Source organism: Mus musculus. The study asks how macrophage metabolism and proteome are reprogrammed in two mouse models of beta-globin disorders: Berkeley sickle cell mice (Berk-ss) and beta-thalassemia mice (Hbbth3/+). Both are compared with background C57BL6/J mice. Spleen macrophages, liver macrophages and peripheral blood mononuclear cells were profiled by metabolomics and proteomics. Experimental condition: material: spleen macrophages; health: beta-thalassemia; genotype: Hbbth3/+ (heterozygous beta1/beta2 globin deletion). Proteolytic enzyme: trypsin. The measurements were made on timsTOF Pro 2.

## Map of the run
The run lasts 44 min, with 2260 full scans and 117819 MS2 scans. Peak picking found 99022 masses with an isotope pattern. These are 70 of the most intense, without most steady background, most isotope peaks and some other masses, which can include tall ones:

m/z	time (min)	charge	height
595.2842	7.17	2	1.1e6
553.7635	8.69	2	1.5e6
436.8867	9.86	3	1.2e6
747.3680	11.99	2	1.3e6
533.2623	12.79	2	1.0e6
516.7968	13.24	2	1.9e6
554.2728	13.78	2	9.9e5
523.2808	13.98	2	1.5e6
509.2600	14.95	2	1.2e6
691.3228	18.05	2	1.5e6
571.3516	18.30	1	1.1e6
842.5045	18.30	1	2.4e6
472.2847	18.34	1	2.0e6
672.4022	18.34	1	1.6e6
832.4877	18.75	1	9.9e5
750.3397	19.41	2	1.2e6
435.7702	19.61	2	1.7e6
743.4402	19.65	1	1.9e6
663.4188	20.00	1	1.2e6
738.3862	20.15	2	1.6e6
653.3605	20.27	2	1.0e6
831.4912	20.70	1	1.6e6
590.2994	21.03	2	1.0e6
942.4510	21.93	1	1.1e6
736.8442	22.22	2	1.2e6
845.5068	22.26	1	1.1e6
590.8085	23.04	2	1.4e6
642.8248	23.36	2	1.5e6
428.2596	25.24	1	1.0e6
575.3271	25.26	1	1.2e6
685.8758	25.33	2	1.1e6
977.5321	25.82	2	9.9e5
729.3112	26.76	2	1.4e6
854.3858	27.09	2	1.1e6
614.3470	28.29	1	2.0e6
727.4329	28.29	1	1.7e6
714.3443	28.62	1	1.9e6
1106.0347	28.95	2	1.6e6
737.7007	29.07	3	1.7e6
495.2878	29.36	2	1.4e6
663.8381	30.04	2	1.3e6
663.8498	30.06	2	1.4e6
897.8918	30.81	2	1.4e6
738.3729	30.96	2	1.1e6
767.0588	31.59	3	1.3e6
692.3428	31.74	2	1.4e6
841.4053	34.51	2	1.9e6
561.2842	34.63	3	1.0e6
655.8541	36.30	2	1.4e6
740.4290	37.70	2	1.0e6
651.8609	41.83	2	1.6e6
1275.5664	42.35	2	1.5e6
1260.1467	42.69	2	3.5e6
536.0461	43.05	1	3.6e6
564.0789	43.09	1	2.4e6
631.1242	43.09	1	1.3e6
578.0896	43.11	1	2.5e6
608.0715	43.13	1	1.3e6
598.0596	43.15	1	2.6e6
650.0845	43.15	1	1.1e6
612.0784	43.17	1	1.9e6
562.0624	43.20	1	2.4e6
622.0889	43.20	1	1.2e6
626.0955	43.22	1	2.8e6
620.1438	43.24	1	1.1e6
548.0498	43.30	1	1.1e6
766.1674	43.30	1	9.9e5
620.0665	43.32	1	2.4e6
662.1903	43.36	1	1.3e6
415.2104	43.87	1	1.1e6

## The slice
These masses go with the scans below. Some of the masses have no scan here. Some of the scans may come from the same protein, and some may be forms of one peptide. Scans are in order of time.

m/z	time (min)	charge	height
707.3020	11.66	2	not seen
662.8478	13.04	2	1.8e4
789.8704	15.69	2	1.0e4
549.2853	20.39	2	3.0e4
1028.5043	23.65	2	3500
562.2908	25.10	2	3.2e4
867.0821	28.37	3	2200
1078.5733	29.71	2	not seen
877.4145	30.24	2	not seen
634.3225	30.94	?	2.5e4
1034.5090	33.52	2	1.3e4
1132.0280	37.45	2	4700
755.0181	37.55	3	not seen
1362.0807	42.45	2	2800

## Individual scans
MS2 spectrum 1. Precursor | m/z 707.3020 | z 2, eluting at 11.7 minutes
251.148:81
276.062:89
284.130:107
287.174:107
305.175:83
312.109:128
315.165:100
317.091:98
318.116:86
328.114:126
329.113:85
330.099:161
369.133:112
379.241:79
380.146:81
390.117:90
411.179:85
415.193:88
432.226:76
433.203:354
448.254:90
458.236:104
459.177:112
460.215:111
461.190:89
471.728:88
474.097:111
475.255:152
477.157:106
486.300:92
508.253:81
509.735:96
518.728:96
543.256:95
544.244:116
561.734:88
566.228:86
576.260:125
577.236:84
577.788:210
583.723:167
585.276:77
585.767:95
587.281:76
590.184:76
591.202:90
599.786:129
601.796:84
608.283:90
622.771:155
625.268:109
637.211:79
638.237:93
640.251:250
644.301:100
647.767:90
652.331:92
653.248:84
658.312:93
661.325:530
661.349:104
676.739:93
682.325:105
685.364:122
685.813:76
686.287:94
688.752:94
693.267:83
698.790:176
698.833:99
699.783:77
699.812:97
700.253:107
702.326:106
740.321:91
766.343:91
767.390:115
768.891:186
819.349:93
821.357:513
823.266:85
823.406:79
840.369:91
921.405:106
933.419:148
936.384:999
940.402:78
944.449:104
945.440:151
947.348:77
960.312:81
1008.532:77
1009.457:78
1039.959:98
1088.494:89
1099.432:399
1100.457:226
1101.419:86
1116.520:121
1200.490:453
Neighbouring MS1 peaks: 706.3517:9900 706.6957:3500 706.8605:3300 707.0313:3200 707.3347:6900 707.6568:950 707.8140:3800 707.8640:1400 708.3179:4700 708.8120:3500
Fragment annotation: y4 at 475.255 | y6 at 661.325 | y7 at 821.357 | y7(2+) at 411.179 | y8 at 936.384 | y9 at 1099.432 | y10 at 1200.490 | b3 at 315.165 | y4-17 at 458.236 | y5-17 at 587.281 | y6-17 at 644.301 | b4-18 at 460.215 | a3 at 287.174 | parent-17(2+) at 698.790 | internal TYD at 380.146
Rank 1: VNTYDC(+57.02)GENVSR
Est. probability: 99%
Protein: Molybdenum cofactor sulfurase (Mocos, Q14CH1)

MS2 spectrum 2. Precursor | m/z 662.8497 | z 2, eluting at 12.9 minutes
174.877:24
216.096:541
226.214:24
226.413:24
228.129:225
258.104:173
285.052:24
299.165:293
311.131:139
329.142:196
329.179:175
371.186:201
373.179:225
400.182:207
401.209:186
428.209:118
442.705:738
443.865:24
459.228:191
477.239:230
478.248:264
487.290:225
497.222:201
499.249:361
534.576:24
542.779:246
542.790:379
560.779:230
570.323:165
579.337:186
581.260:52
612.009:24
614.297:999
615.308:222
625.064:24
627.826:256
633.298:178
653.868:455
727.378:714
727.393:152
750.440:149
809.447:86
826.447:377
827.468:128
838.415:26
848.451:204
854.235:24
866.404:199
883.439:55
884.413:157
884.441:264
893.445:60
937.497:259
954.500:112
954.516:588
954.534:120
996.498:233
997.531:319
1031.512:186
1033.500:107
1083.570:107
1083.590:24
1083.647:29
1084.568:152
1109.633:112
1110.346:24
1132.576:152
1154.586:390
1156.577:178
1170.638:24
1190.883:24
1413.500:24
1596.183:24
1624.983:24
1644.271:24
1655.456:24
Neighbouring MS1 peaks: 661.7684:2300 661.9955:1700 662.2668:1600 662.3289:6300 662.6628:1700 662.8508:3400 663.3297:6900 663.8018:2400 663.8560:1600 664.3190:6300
Fragment annotation: y4 at 477.239 | y5 at 614.297 | y6 at 727.378 | y7 at 826.447 | y8 at 954.516 | y10 at 1154.586 | b4 at 371.186 | b5 at 499.249 | b8 at 848.451 | y3-17 at 373.179 | y4-18 at 459.228 | y8-17 at 937.497 | b11-18 at 1132.576 | internal AEQ-18 at 311.131 | internal AEQ at 329.142 | internal VAEQ at 428.209
Rank 1: AVAEQVLHSQSR
Est. probability: 99%
Protein: OTU domain-containing protein 4 (Otud4, B2RRE7)

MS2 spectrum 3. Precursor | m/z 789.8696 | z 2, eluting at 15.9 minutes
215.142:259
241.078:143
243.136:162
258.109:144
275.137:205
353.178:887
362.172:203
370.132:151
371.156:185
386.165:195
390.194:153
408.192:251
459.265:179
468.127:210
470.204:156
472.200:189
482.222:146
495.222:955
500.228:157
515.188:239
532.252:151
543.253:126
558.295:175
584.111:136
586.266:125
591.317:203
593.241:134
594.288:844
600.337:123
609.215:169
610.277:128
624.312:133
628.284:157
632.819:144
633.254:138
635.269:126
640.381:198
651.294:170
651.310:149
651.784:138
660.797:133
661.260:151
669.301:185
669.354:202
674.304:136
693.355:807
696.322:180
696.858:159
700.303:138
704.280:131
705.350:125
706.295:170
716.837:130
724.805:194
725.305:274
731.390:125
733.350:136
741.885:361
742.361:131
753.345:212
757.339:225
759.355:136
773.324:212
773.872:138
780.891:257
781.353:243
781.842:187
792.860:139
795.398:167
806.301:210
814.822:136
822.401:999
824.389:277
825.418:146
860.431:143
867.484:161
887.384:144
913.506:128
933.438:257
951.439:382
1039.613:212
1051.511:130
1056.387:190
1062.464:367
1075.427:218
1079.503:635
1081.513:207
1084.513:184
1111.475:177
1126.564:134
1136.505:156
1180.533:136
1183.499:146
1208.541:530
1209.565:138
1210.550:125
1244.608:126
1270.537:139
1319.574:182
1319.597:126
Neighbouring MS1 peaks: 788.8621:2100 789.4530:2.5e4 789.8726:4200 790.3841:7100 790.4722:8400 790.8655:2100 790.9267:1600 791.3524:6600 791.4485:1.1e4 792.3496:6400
Fragment annotation: y3 at 408.192 | y4 at 495.222 | y5 at 594.288 | y6 at 693.355 | y7 at 822.401 | y8 at 951.439 | y9 at 1079.503 | y10 at 1208.541 | b2 at 243.136 | b4 at 500.228 | b5 at 628.284 | b6 at 757.339 | b9 at 1084.513 | y8-18 at 933.438 | y9-17 at 1062.464 | y11-17 at 1319.574 | y12-17(2+) at 716.837 | b3-18 at 353.178 | b4-18 at 482.222 | b5-18 at 610.277 | a2 at 215.142 | parent-17(2+) at 781.353 | internal QE at 258.109 | internal QEQ at 386.165
Rank 1: ELQEQEEVVSC(+57.02)TK
Est. probability: 99%
Protein: Early endosome antigen 1 (Eea1, Q8BL66)

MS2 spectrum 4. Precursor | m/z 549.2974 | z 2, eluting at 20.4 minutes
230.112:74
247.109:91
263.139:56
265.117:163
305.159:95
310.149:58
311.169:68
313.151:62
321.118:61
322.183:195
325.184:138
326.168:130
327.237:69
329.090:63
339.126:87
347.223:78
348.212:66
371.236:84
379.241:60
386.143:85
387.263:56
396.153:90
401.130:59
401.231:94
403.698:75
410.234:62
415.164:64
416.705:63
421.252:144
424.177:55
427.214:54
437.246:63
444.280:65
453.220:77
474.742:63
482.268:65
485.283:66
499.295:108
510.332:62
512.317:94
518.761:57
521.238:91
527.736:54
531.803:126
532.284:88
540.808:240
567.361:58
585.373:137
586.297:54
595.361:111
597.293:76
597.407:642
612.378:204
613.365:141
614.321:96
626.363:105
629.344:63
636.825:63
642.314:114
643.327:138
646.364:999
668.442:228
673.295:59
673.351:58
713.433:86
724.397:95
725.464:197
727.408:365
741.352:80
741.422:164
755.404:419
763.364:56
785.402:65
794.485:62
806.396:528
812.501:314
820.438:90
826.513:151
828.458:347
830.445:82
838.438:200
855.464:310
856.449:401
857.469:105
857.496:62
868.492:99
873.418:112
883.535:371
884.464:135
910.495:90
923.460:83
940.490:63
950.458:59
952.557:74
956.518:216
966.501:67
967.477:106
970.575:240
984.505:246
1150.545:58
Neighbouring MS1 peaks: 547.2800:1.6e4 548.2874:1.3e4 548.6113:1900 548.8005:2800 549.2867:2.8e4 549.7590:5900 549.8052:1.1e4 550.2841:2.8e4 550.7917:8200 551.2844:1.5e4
Fragment annotation: y4 at 499.295 | y5 at 612.378 | y6 at 741.422 | y8 at 984.505 | y4-17 at 482.268 | y5-17 at 595.361 | y6-17 at 724.397 | y8-18 at 966.501 | y8-17 at 967.477
Rank 1: LNEELKSHK
Est. probability: 55%
Other contenders: LENELKSHK (prob. 25%); another sequence or form (prob. 20%)
Protein: Early endosome antigen 1 (Eea1, Q8BL66), if the peptide is right

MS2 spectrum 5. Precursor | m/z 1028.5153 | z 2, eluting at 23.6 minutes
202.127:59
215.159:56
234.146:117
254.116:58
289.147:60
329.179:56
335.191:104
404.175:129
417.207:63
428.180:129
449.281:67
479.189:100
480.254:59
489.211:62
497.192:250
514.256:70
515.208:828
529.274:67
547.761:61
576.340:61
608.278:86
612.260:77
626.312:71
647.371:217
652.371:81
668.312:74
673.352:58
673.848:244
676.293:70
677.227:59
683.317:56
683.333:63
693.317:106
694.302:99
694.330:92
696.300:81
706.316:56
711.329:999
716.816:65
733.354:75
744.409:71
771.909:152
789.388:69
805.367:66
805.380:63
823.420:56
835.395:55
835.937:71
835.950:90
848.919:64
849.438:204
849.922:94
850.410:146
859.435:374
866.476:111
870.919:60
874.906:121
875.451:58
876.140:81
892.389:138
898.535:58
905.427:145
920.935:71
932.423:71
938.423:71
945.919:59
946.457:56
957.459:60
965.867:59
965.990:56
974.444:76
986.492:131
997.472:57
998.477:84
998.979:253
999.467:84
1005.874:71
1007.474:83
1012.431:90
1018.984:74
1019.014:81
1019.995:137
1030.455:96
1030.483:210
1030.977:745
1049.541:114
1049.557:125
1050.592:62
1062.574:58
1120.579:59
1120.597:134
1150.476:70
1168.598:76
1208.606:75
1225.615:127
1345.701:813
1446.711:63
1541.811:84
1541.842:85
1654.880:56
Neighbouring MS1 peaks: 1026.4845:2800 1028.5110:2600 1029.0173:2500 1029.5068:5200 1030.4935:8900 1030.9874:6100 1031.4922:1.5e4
Fragment annotation: y2 at 234.146 | y3 at 335.191 | y6 at 576.340 | y7 at 647.371 | y9 at 849.438 | y11 at 1049.541 | y12 at 1120.579 | y14 at 1345.701 | y14(2+) at 673.352 | y16 at 1541.811 | b5 at 515.208 | b6 at 612.260 | b7 at 711.329 | b10 at 1007.474 | b3-18 at 254.116 | b5-18 at 497.192 | b7-18 at 693.317 | b7-17 at 694.302 | a7 at 683.333 | parent-17(2+) at 1019.995 | internal PSDQ at 428.180
Rank 1: SPSDQPVPQASISDAGALTSK
Est. probability: 99%
Protein: Molybdenum cofactor sulfurase (Mocos, Q14CH1)

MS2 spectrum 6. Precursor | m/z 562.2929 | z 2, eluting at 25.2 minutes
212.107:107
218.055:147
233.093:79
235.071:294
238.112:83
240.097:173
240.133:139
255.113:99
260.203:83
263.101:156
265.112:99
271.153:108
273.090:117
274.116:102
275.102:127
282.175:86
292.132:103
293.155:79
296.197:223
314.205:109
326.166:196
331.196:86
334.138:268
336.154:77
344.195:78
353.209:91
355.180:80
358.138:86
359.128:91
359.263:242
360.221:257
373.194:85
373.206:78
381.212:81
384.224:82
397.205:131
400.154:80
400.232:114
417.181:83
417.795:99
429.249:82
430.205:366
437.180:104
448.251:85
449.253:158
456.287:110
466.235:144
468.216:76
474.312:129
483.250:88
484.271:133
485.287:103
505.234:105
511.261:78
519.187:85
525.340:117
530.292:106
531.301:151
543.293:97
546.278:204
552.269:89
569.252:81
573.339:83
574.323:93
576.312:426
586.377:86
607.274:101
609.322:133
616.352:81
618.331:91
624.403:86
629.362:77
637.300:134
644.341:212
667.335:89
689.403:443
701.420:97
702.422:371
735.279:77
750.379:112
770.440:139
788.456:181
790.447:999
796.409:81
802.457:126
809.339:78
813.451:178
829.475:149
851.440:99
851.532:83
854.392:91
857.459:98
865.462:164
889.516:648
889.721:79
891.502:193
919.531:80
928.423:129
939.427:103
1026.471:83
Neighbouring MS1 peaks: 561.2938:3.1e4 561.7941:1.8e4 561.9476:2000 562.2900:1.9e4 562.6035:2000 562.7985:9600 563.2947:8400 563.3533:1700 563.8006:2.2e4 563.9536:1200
Fragment annotation: no assignments
Rank 1: none found

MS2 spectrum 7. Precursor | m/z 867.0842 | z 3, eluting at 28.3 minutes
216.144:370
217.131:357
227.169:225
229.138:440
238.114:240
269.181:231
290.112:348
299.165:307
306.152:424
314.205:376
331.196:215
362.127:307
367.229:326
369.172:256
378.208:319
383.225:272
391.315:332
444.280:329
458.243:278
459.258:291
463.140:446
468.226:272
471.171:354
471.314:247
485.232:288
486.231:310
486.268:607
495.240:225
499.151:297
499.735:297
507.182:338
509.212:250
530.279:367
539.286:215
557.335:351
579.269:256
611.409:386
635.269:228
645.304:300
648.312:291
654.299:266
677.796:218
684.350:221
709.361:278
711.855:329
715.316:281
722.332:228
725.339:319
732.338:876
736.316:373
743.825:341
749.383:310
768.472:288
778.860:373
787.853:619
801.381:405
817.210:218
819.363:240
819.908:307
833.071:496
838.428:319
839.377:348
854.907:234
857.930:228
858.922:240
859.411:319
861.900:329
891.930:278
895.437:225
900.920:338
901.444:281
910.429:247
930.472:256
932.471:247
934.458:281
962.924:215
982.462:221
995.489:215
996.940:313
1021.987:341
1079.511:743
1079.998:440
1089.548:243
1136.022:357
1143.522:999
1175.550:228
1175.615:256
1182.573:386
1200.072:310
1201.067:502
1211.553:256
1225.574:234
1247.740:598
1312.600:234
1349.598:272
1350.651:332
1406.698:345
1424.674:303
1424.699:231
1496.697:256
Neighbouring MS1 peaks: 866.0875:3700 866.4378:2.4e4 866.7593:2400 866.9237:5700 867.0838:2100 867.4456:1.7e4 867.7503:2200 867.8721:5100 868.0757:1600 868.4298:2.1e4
Fragment annotation: y4 at 530.279 | y5 at 645.304 | y6 at 732.338 | y7 at 819.363 | y8 at 932.471 | y10 at 1175.550 | y12 at 1349.598 | y13(2+) at 743.825 | y18(2+) at 1021.987 | y20(2+) at 1143.522 | y21(2+) at 1200.072 | b3 at 314.205 | b13 at 1424.699 | b17(2+) at 934.458 | y6-17 at 715.316 | y10-18(2+) at 579.269 | y16-17(2+) at 891.930 | b5-18 at 539.286 | b6-18 at 654.299 | b8-18 at 895.437 | b13-18 at 1406.698 | b21-17(2+) at 1136.022
Rank 1: SLLENDQLLSHSSQDLSSDAFHR
Est. probability: 99%
Protein: Tuftelin-interacting protein 11 (Tfip11, Q9ERA6)

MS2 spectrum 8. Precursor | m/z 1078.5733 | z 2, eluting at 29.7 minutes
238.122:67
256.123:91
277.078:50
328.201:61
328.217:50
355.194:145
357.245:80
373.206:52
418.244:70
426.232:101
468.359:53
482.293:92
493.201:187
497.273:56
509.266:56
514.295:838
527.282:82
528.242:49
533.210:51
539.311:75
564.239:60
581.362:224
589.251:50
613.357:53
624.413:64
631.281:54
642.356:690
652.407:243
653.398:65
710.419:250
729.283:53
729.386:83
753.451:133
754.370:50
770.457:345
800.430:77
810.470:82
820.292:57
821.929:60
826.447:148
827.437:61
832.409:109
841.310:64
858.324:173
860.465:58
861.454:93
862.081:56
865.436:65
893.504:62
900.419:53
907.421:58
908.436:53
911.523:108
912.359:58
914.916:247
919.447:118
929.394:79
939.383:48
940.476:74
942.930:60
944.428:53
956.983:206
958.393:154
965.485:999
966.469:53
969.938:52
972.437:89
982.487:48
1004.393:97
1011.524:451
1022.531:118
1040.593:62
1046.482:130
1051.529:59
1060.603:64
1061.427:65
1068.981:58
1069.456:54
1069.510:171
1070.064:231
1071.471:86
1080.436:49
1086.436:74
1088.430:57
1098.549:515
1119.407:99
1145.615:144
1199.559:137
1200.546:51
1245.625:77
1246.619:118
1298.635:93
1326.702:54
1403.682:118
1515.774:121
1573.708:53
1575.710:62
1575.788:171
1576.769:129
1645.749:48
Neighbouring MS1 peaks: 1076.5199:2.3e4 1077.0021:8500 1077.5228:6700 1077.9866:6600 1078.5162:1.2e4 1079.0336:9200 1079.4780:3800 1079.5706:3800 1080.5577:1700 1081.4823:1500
Fragment annotation: y6 at 642.356 | y7 at 729.386 | y8 at 800.430 | y10 at 1011.524 | y11 at 1098.549 | y12 at 1245.625 | y14 at 1403.682 | y16 at 1575.788 | y20(2+) at 965.485 | b5 at 482.293 | b6 at 581.362 | b7 at 652.407 | b8 at 753.451 | b9 at 810.470 | b10 at 911.523 | b12 at 1145.615 | y19-17(2+) at 908.436 | y20-17(2+) at 956.983 | b10-18 at 893.504 | b11-18 at 1040.593 | parent-17(2+) at 1070.064 | internal PSAVA at 426.232 | internal PSAVAT at 527.282 | y12 iso1 at 1246.619
Rank 1: LIPSAVATGTFSPNASPGAEIR
Est. probability: 99%
Protein: Serine/threonine-protein kinase N1 (Pkn1, P70268)

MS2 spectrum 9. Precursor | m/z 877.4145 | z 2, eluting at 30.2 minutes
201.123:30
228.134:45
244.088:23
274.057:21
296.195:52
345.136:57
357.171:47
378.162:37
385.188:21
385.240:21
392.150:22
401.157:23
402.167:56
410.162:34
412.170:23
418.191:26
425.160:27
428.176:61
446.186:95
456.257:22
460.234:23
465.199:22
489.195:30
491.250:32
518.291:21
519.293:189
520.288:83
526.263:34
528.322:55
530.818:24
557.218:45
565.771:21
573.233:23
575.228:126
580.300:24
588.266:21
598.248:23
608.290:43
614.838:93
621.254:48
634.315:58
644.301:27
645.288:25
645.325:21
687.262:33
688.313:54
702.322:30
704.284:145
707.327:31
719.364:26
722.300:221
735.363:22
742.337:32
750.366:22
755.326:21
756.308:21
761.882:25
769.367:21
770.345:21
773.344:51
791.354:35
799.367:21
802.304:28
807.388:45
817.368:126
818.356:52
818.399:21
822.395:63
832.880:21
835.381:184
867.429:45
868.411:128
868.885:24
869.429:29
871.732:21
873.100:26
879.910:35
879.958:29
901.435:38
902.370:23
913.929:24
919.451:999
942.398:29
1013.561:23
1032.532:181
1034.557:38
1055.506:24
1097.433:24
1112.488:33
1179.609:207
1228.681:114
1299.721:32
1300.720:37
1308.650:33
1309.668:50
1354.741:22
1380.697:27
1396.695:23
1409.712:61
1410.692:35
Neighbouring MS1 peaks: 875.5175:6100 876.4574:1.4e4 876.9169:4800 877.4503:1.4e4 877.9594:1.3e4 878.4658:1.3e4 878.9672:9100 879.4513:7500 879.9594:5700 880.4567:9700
Fragment annotation: y4 at 519.293 | y5 at 634.315 | y6 at 735.363 | y7 at 822.395 | y8 at 919.451 | y8(2+) at 460.234 | y9 at 1032.532 | y10 at 1179.609 | y11 at 1308.650 | y12 at 1409.712 | y13(2+) at 769.367 | b3 at 345.136 | b4 at 446.186 | b5 at 575.228 | b6 at 722.300 | b7 at 835.381 | y8-18 at 901.435 | b4-18 at 428.176 | b5-18 at 557.218 | b6-18 at 704.284 | b7-18 at 817.368 | b7-17 at 818.356 | a4 at 418.191 | a7 at 807.388 | parent-18(2+) at 868.411 | internal TEFI at 491.250 | internal PSTDPF at 645.288
Rank 1: TDQTEFIPSTDPFQK
Est. probability: 99%
Protein: Coiled-coil domain-containing protein 134 (Ccdc134, Q8C7V8)

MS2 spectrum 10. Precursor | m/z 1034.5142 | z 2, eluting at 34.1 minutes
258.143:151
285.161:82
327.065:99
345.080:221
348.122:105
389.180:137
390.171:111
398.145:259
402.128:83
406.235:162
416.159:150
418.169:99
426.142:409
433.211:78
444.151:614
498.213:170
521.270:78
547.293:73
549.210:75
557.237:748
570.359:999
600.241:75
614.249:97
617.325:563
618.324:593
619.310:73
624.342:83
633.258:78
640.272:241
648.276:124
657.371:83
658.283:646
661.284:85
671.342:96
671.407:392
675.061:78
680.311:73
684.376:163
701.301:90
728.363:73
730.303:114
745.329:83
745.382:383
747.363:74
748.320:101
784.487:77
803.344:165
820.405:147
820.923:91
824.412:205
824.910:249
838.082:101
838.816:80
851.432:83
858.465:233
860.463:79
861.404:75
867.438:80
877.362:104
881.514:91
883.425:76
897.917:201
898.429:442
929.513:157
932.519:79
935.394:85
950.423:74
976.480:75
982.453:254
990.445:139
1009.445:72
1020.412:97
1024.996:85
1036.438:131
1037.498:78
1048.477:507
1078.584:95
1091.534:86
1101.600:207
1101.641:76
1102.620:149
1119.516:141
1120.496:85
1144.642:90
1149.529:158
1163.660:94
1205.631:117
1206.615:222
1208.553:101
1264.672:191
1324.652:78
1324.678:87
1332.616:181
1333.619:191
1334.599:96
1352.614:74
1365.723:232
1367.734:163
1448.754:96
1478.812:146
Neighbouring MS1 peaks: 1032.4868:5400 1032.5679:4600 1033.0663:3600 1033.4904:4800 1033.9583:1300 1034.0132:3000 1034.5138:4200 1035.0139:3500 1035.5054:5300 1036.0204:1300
Fragment annotation: no assignments
Rank 1: no peptide assigned
Some peaks fit a peptide that may have been co-isolated: VTTMDAELEFAIQPNTTGK, charge 2, m/z 1033.51; its peaks: b4 at 433.211 | y6 at 617.325 | y7 at 745.382 | b7 at 748.320 | y8 at 858.465 | b8 at 861.404 | b9 at 990.445 | b11 at 1208.553

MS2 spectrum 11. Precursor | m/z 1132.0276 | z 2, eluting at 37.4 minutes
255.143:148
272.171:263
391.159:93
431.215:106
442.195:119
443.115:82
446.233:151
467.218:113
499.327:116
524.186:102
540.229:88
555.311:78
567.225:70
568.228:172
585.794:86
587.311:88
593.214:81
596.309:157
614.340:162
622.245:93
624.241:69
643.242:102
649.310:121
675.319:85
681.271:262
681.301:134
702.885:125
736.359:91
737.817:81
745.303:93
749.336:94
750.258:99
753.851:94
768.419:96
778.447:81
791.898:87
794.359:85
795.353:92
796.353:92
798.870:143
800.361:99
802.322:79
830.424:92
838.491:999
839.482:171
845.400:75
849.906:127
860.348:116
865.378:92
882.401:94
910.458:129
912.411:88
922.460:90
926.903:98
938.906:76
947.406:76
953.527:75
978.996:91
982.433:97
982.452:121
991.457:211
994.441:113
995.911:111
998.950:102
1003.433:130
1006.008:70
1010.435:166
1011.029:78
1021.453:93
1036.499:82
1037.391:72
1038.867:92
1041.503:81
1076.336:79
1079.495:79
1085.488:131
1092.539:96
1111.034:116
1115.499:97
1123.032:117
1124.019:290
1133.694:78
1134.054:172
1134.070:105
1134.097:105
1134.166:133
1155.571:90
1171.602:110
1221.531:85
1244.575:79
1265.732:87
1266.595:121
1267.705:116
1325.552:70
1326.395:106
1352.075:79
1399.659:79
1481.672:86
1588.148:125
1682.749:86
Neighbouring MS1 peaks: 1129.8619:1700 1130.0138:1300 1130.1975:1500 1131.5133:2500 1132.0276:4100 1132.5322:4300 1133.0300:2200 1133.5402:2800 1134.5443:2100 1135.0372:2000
Fragment annotation: y2 at 272.171 | y7 at 838.491 | y8 at 953.527 | y14(2+) at 791.898 | y17(2+) at 922.460 | y18(2+) at 978.996 | b4 at 567.225 | b5 at 624.241 | b6 at 681.271 | b7 at 794.359 | b8 at 865.378 | y2-17 at 255.143 | y5-17 at 596.309 | y11-18 at 1266.595 | parent-18(2+) at 1123.032
Rank 1: C(+39.99)YLFGGLANDSEDPKNNIPR
Est. probability: 75%
Other contenders: another sequence or form (prob. 25%)
Protein: Host cell factor 1 (Hcfc1, Q61191), if the peptide is right

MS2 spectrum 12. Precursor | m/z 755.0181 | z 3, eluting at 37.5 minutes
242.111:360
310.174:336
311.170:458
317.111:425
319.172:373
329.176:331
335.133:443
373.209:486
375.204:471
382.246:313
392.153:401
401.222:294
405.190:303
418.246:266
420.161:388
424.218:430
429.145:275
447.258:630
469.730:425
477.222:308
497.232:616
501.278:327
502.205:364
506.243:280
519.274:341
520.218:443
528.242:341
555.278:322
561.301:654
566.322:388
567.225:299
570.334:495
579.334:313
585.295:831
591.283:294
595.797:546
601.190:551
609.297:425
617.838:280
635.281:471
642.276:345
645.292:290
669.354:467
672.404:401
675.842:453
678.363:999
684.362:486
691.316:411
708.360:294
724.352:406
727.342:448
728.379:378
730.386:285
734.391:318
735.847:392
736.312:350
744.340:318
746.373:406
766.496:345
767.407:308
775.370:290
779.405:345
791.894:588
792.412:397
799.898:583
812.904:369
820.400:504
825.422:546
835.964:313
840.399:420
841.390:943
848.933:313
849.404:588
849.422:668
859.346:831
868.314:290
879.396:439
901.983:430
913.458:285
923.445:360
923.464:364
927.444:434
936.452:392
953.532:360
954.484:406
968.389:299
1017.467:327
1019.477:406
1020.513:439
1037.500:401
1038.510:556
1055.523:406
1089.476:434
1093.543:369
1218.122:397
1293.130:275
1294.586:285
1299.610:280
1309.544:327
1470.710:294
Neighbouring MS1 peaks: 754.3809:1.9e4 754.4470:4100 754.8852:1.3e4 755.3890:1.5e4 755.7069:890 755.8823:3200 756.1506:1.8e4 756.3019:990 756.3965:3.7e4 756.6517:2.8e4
Fragment annotation: y8 at 953.532 | y10(2+) at 585.295 | y14(2+) at 791.894 | y15(2+) at 820.400 | y16(2+) at 848.933 | b3 at 420.161 | b4 at 567.225 | y12-17(2+) at 691.316 | y16-17(2+) at 840.399 | y17-18(2+) at 913.458
Rank 1: C(+39.99)YLFGGLANDSEDPKNNIPR
Est. probability: 30%
Other contenders: another sequence or form (prob. 70%)
Protein: Host cell factor 1 (Hcfc1, Q61191), if the peptide is right

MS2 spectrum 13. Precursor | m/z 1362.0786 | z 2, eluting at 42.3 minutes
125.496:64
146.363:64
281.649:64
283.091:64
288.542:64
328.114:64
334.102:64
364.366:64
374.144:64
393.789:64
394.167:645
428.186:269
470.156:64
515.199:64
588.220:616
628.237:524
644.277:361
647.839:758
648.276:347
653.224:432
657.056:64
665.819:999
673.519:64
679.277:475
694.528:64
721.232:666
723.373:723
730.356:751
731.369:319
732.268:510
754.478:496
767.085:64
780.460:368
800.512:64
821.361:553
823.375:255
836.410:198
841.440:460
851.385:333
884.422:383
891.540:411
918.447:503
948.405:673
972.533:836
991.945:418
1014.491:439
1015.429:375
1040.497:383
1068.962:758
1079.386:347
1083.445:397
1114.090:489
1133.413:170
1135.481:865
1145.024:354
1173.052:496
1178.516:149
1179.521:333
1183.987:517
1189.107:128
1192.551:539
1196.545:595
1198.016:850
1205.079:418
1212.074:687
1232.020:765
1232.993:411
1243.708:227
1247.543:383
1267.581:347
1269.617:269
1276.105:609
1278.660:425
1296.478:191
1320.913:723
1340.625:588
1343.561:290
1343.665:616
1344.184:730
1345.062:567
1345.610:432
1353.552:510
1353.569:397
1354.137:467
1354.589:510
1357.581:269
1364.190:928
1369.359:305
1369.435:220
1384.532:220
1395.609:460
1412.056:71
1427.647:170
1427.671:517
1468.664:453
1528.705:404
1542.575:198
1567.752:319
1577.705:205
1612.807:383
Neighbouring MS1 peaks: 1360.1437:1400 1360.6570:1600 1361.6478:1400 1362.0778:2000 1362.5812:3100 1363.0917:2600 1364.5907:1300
Fragment annotation: y6 at 723.373 | y11 at 1269.617 | y12 at 1340.625 | y13 at 1427.671 | y15(2+) at 823.375 | b4 at 428.186 | b5 at 588.220 | b7 at 732.268 | b11 at 1296.478 | y22-18(2+) at 1232.020 | parent-17(2+) at 1353.569
Rank 1: NQGQC(+57.02)GSC(+57.02)WAFSASGC(+57.02)LEGQMFLK
Est. probability: 90%
Protein: Procathepsin L (Ctsl, P06797)

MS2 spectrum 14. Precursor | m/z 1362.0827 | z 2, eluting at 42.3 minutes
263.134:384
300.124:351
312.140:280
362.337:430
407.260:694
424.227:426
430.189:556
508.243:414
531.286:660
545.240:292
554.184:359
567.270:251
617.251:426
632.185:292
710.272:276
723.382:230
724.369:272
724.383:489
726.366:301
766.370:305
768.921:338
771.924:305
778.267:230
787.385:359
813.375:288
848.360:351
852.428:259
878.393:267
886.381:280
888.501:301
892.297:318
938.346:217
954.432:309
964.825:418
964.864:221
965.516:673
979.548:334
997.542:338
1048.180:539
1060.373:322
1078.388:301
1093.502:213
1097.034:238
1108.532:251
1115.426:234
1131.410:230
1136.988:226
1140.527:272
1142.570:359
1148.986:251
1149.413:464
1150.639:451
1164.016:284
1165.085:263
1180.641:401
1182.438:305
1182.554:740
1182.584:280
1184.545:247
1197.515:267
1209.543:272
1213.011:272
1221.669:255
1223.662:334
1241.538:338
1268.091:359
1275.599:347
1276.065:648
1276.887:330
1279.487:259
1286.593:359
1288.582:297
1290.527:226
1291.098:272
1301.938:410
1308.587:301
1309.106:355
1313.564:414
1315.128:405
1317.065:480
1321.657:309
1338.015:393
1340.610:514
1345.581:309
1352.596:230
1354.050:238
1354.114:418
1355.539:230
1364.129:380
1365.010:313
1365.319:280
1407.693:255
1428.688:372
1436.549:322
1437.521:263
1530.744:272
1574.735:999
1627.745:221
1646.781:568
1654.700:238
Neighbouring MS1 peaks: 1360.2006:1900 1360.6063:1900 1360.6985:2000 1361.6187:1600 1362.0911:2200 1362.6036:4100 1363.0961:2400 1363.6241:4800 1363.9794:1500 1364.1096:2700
Fragment annotation: y3 at 407.260 | y6 at 723.382 | y7 at 852.428 | y8 at 965.516 | y10 at 1182.554 | y12 at 1340.610 | y14 at 1574.735 | b3 at 300.124 | b8 at 892.297 | b9 at 1078.388 | b10 at 1149.413 | y9-17 at 1108.532 | y15-18 at 1627.745 | b9-18 at 1060.373 | b10-18 at 1131.410 | b11-17 at 1279.487 | b13-18 at 1436.549 | b13-17 at 1437.521
Rank 1: NQGQC(+57.02)GSC(+57.02)WAFSASGC(+57.02)LEGQMFLK
Est. probability: 90%
Protein: Procathepsin L (Ctsl, P06797)

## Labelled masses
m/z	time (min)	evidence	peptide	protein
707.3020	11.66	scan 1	VNTYDC(+57.02)GENVSR	Mocos
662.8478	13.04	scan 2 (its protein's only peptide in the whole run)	AVAEQVLHSQSR	Otud4 (rests on one peptide)
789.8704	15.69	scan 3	ELQEQEEVVSC(+57.02)TK	Eea1
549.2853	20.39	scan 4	LNEELKSHK (uncertain)	Eea1, if the peptide is right
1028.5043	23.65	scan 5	SPSDQPVPQASISDAGALTSK	Mocos
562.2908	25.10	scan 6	unassigned	-
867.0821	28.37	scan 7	SLLENDQLLSHSSQDLSSDAFHR	Tfip11
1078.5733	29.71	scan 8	LIPSAVATGTFSPNASPGAEIR	Pkn1
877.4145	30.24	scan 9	TDQTEFIPSTDPFQK	Ccdc134
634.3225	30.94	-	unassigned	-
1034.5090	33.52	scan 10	unassigned	-
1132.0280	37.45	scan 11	C(+39.99)YLFGGLANDSEDPKNNIPR (uncertain)	Hcfc1, if the peptide is right
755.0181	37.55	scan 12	C(+39.99)YLFGGLANDSEDPKNNIPR (only a guess)	Hcfc1, if the peptide is right
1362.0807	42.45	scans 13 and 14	NQGQC(+57.02)GSC(+57.02)WAFSASGC(+57.02)LEGQMFLK	Ctsl

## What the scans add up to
- Scans 1 and 5: 2 peptides of Molybdenum cofactor sulfurase (Mocos, Q14CH1). These scans cover residues 492-512 and 669-680 of its 862 residues.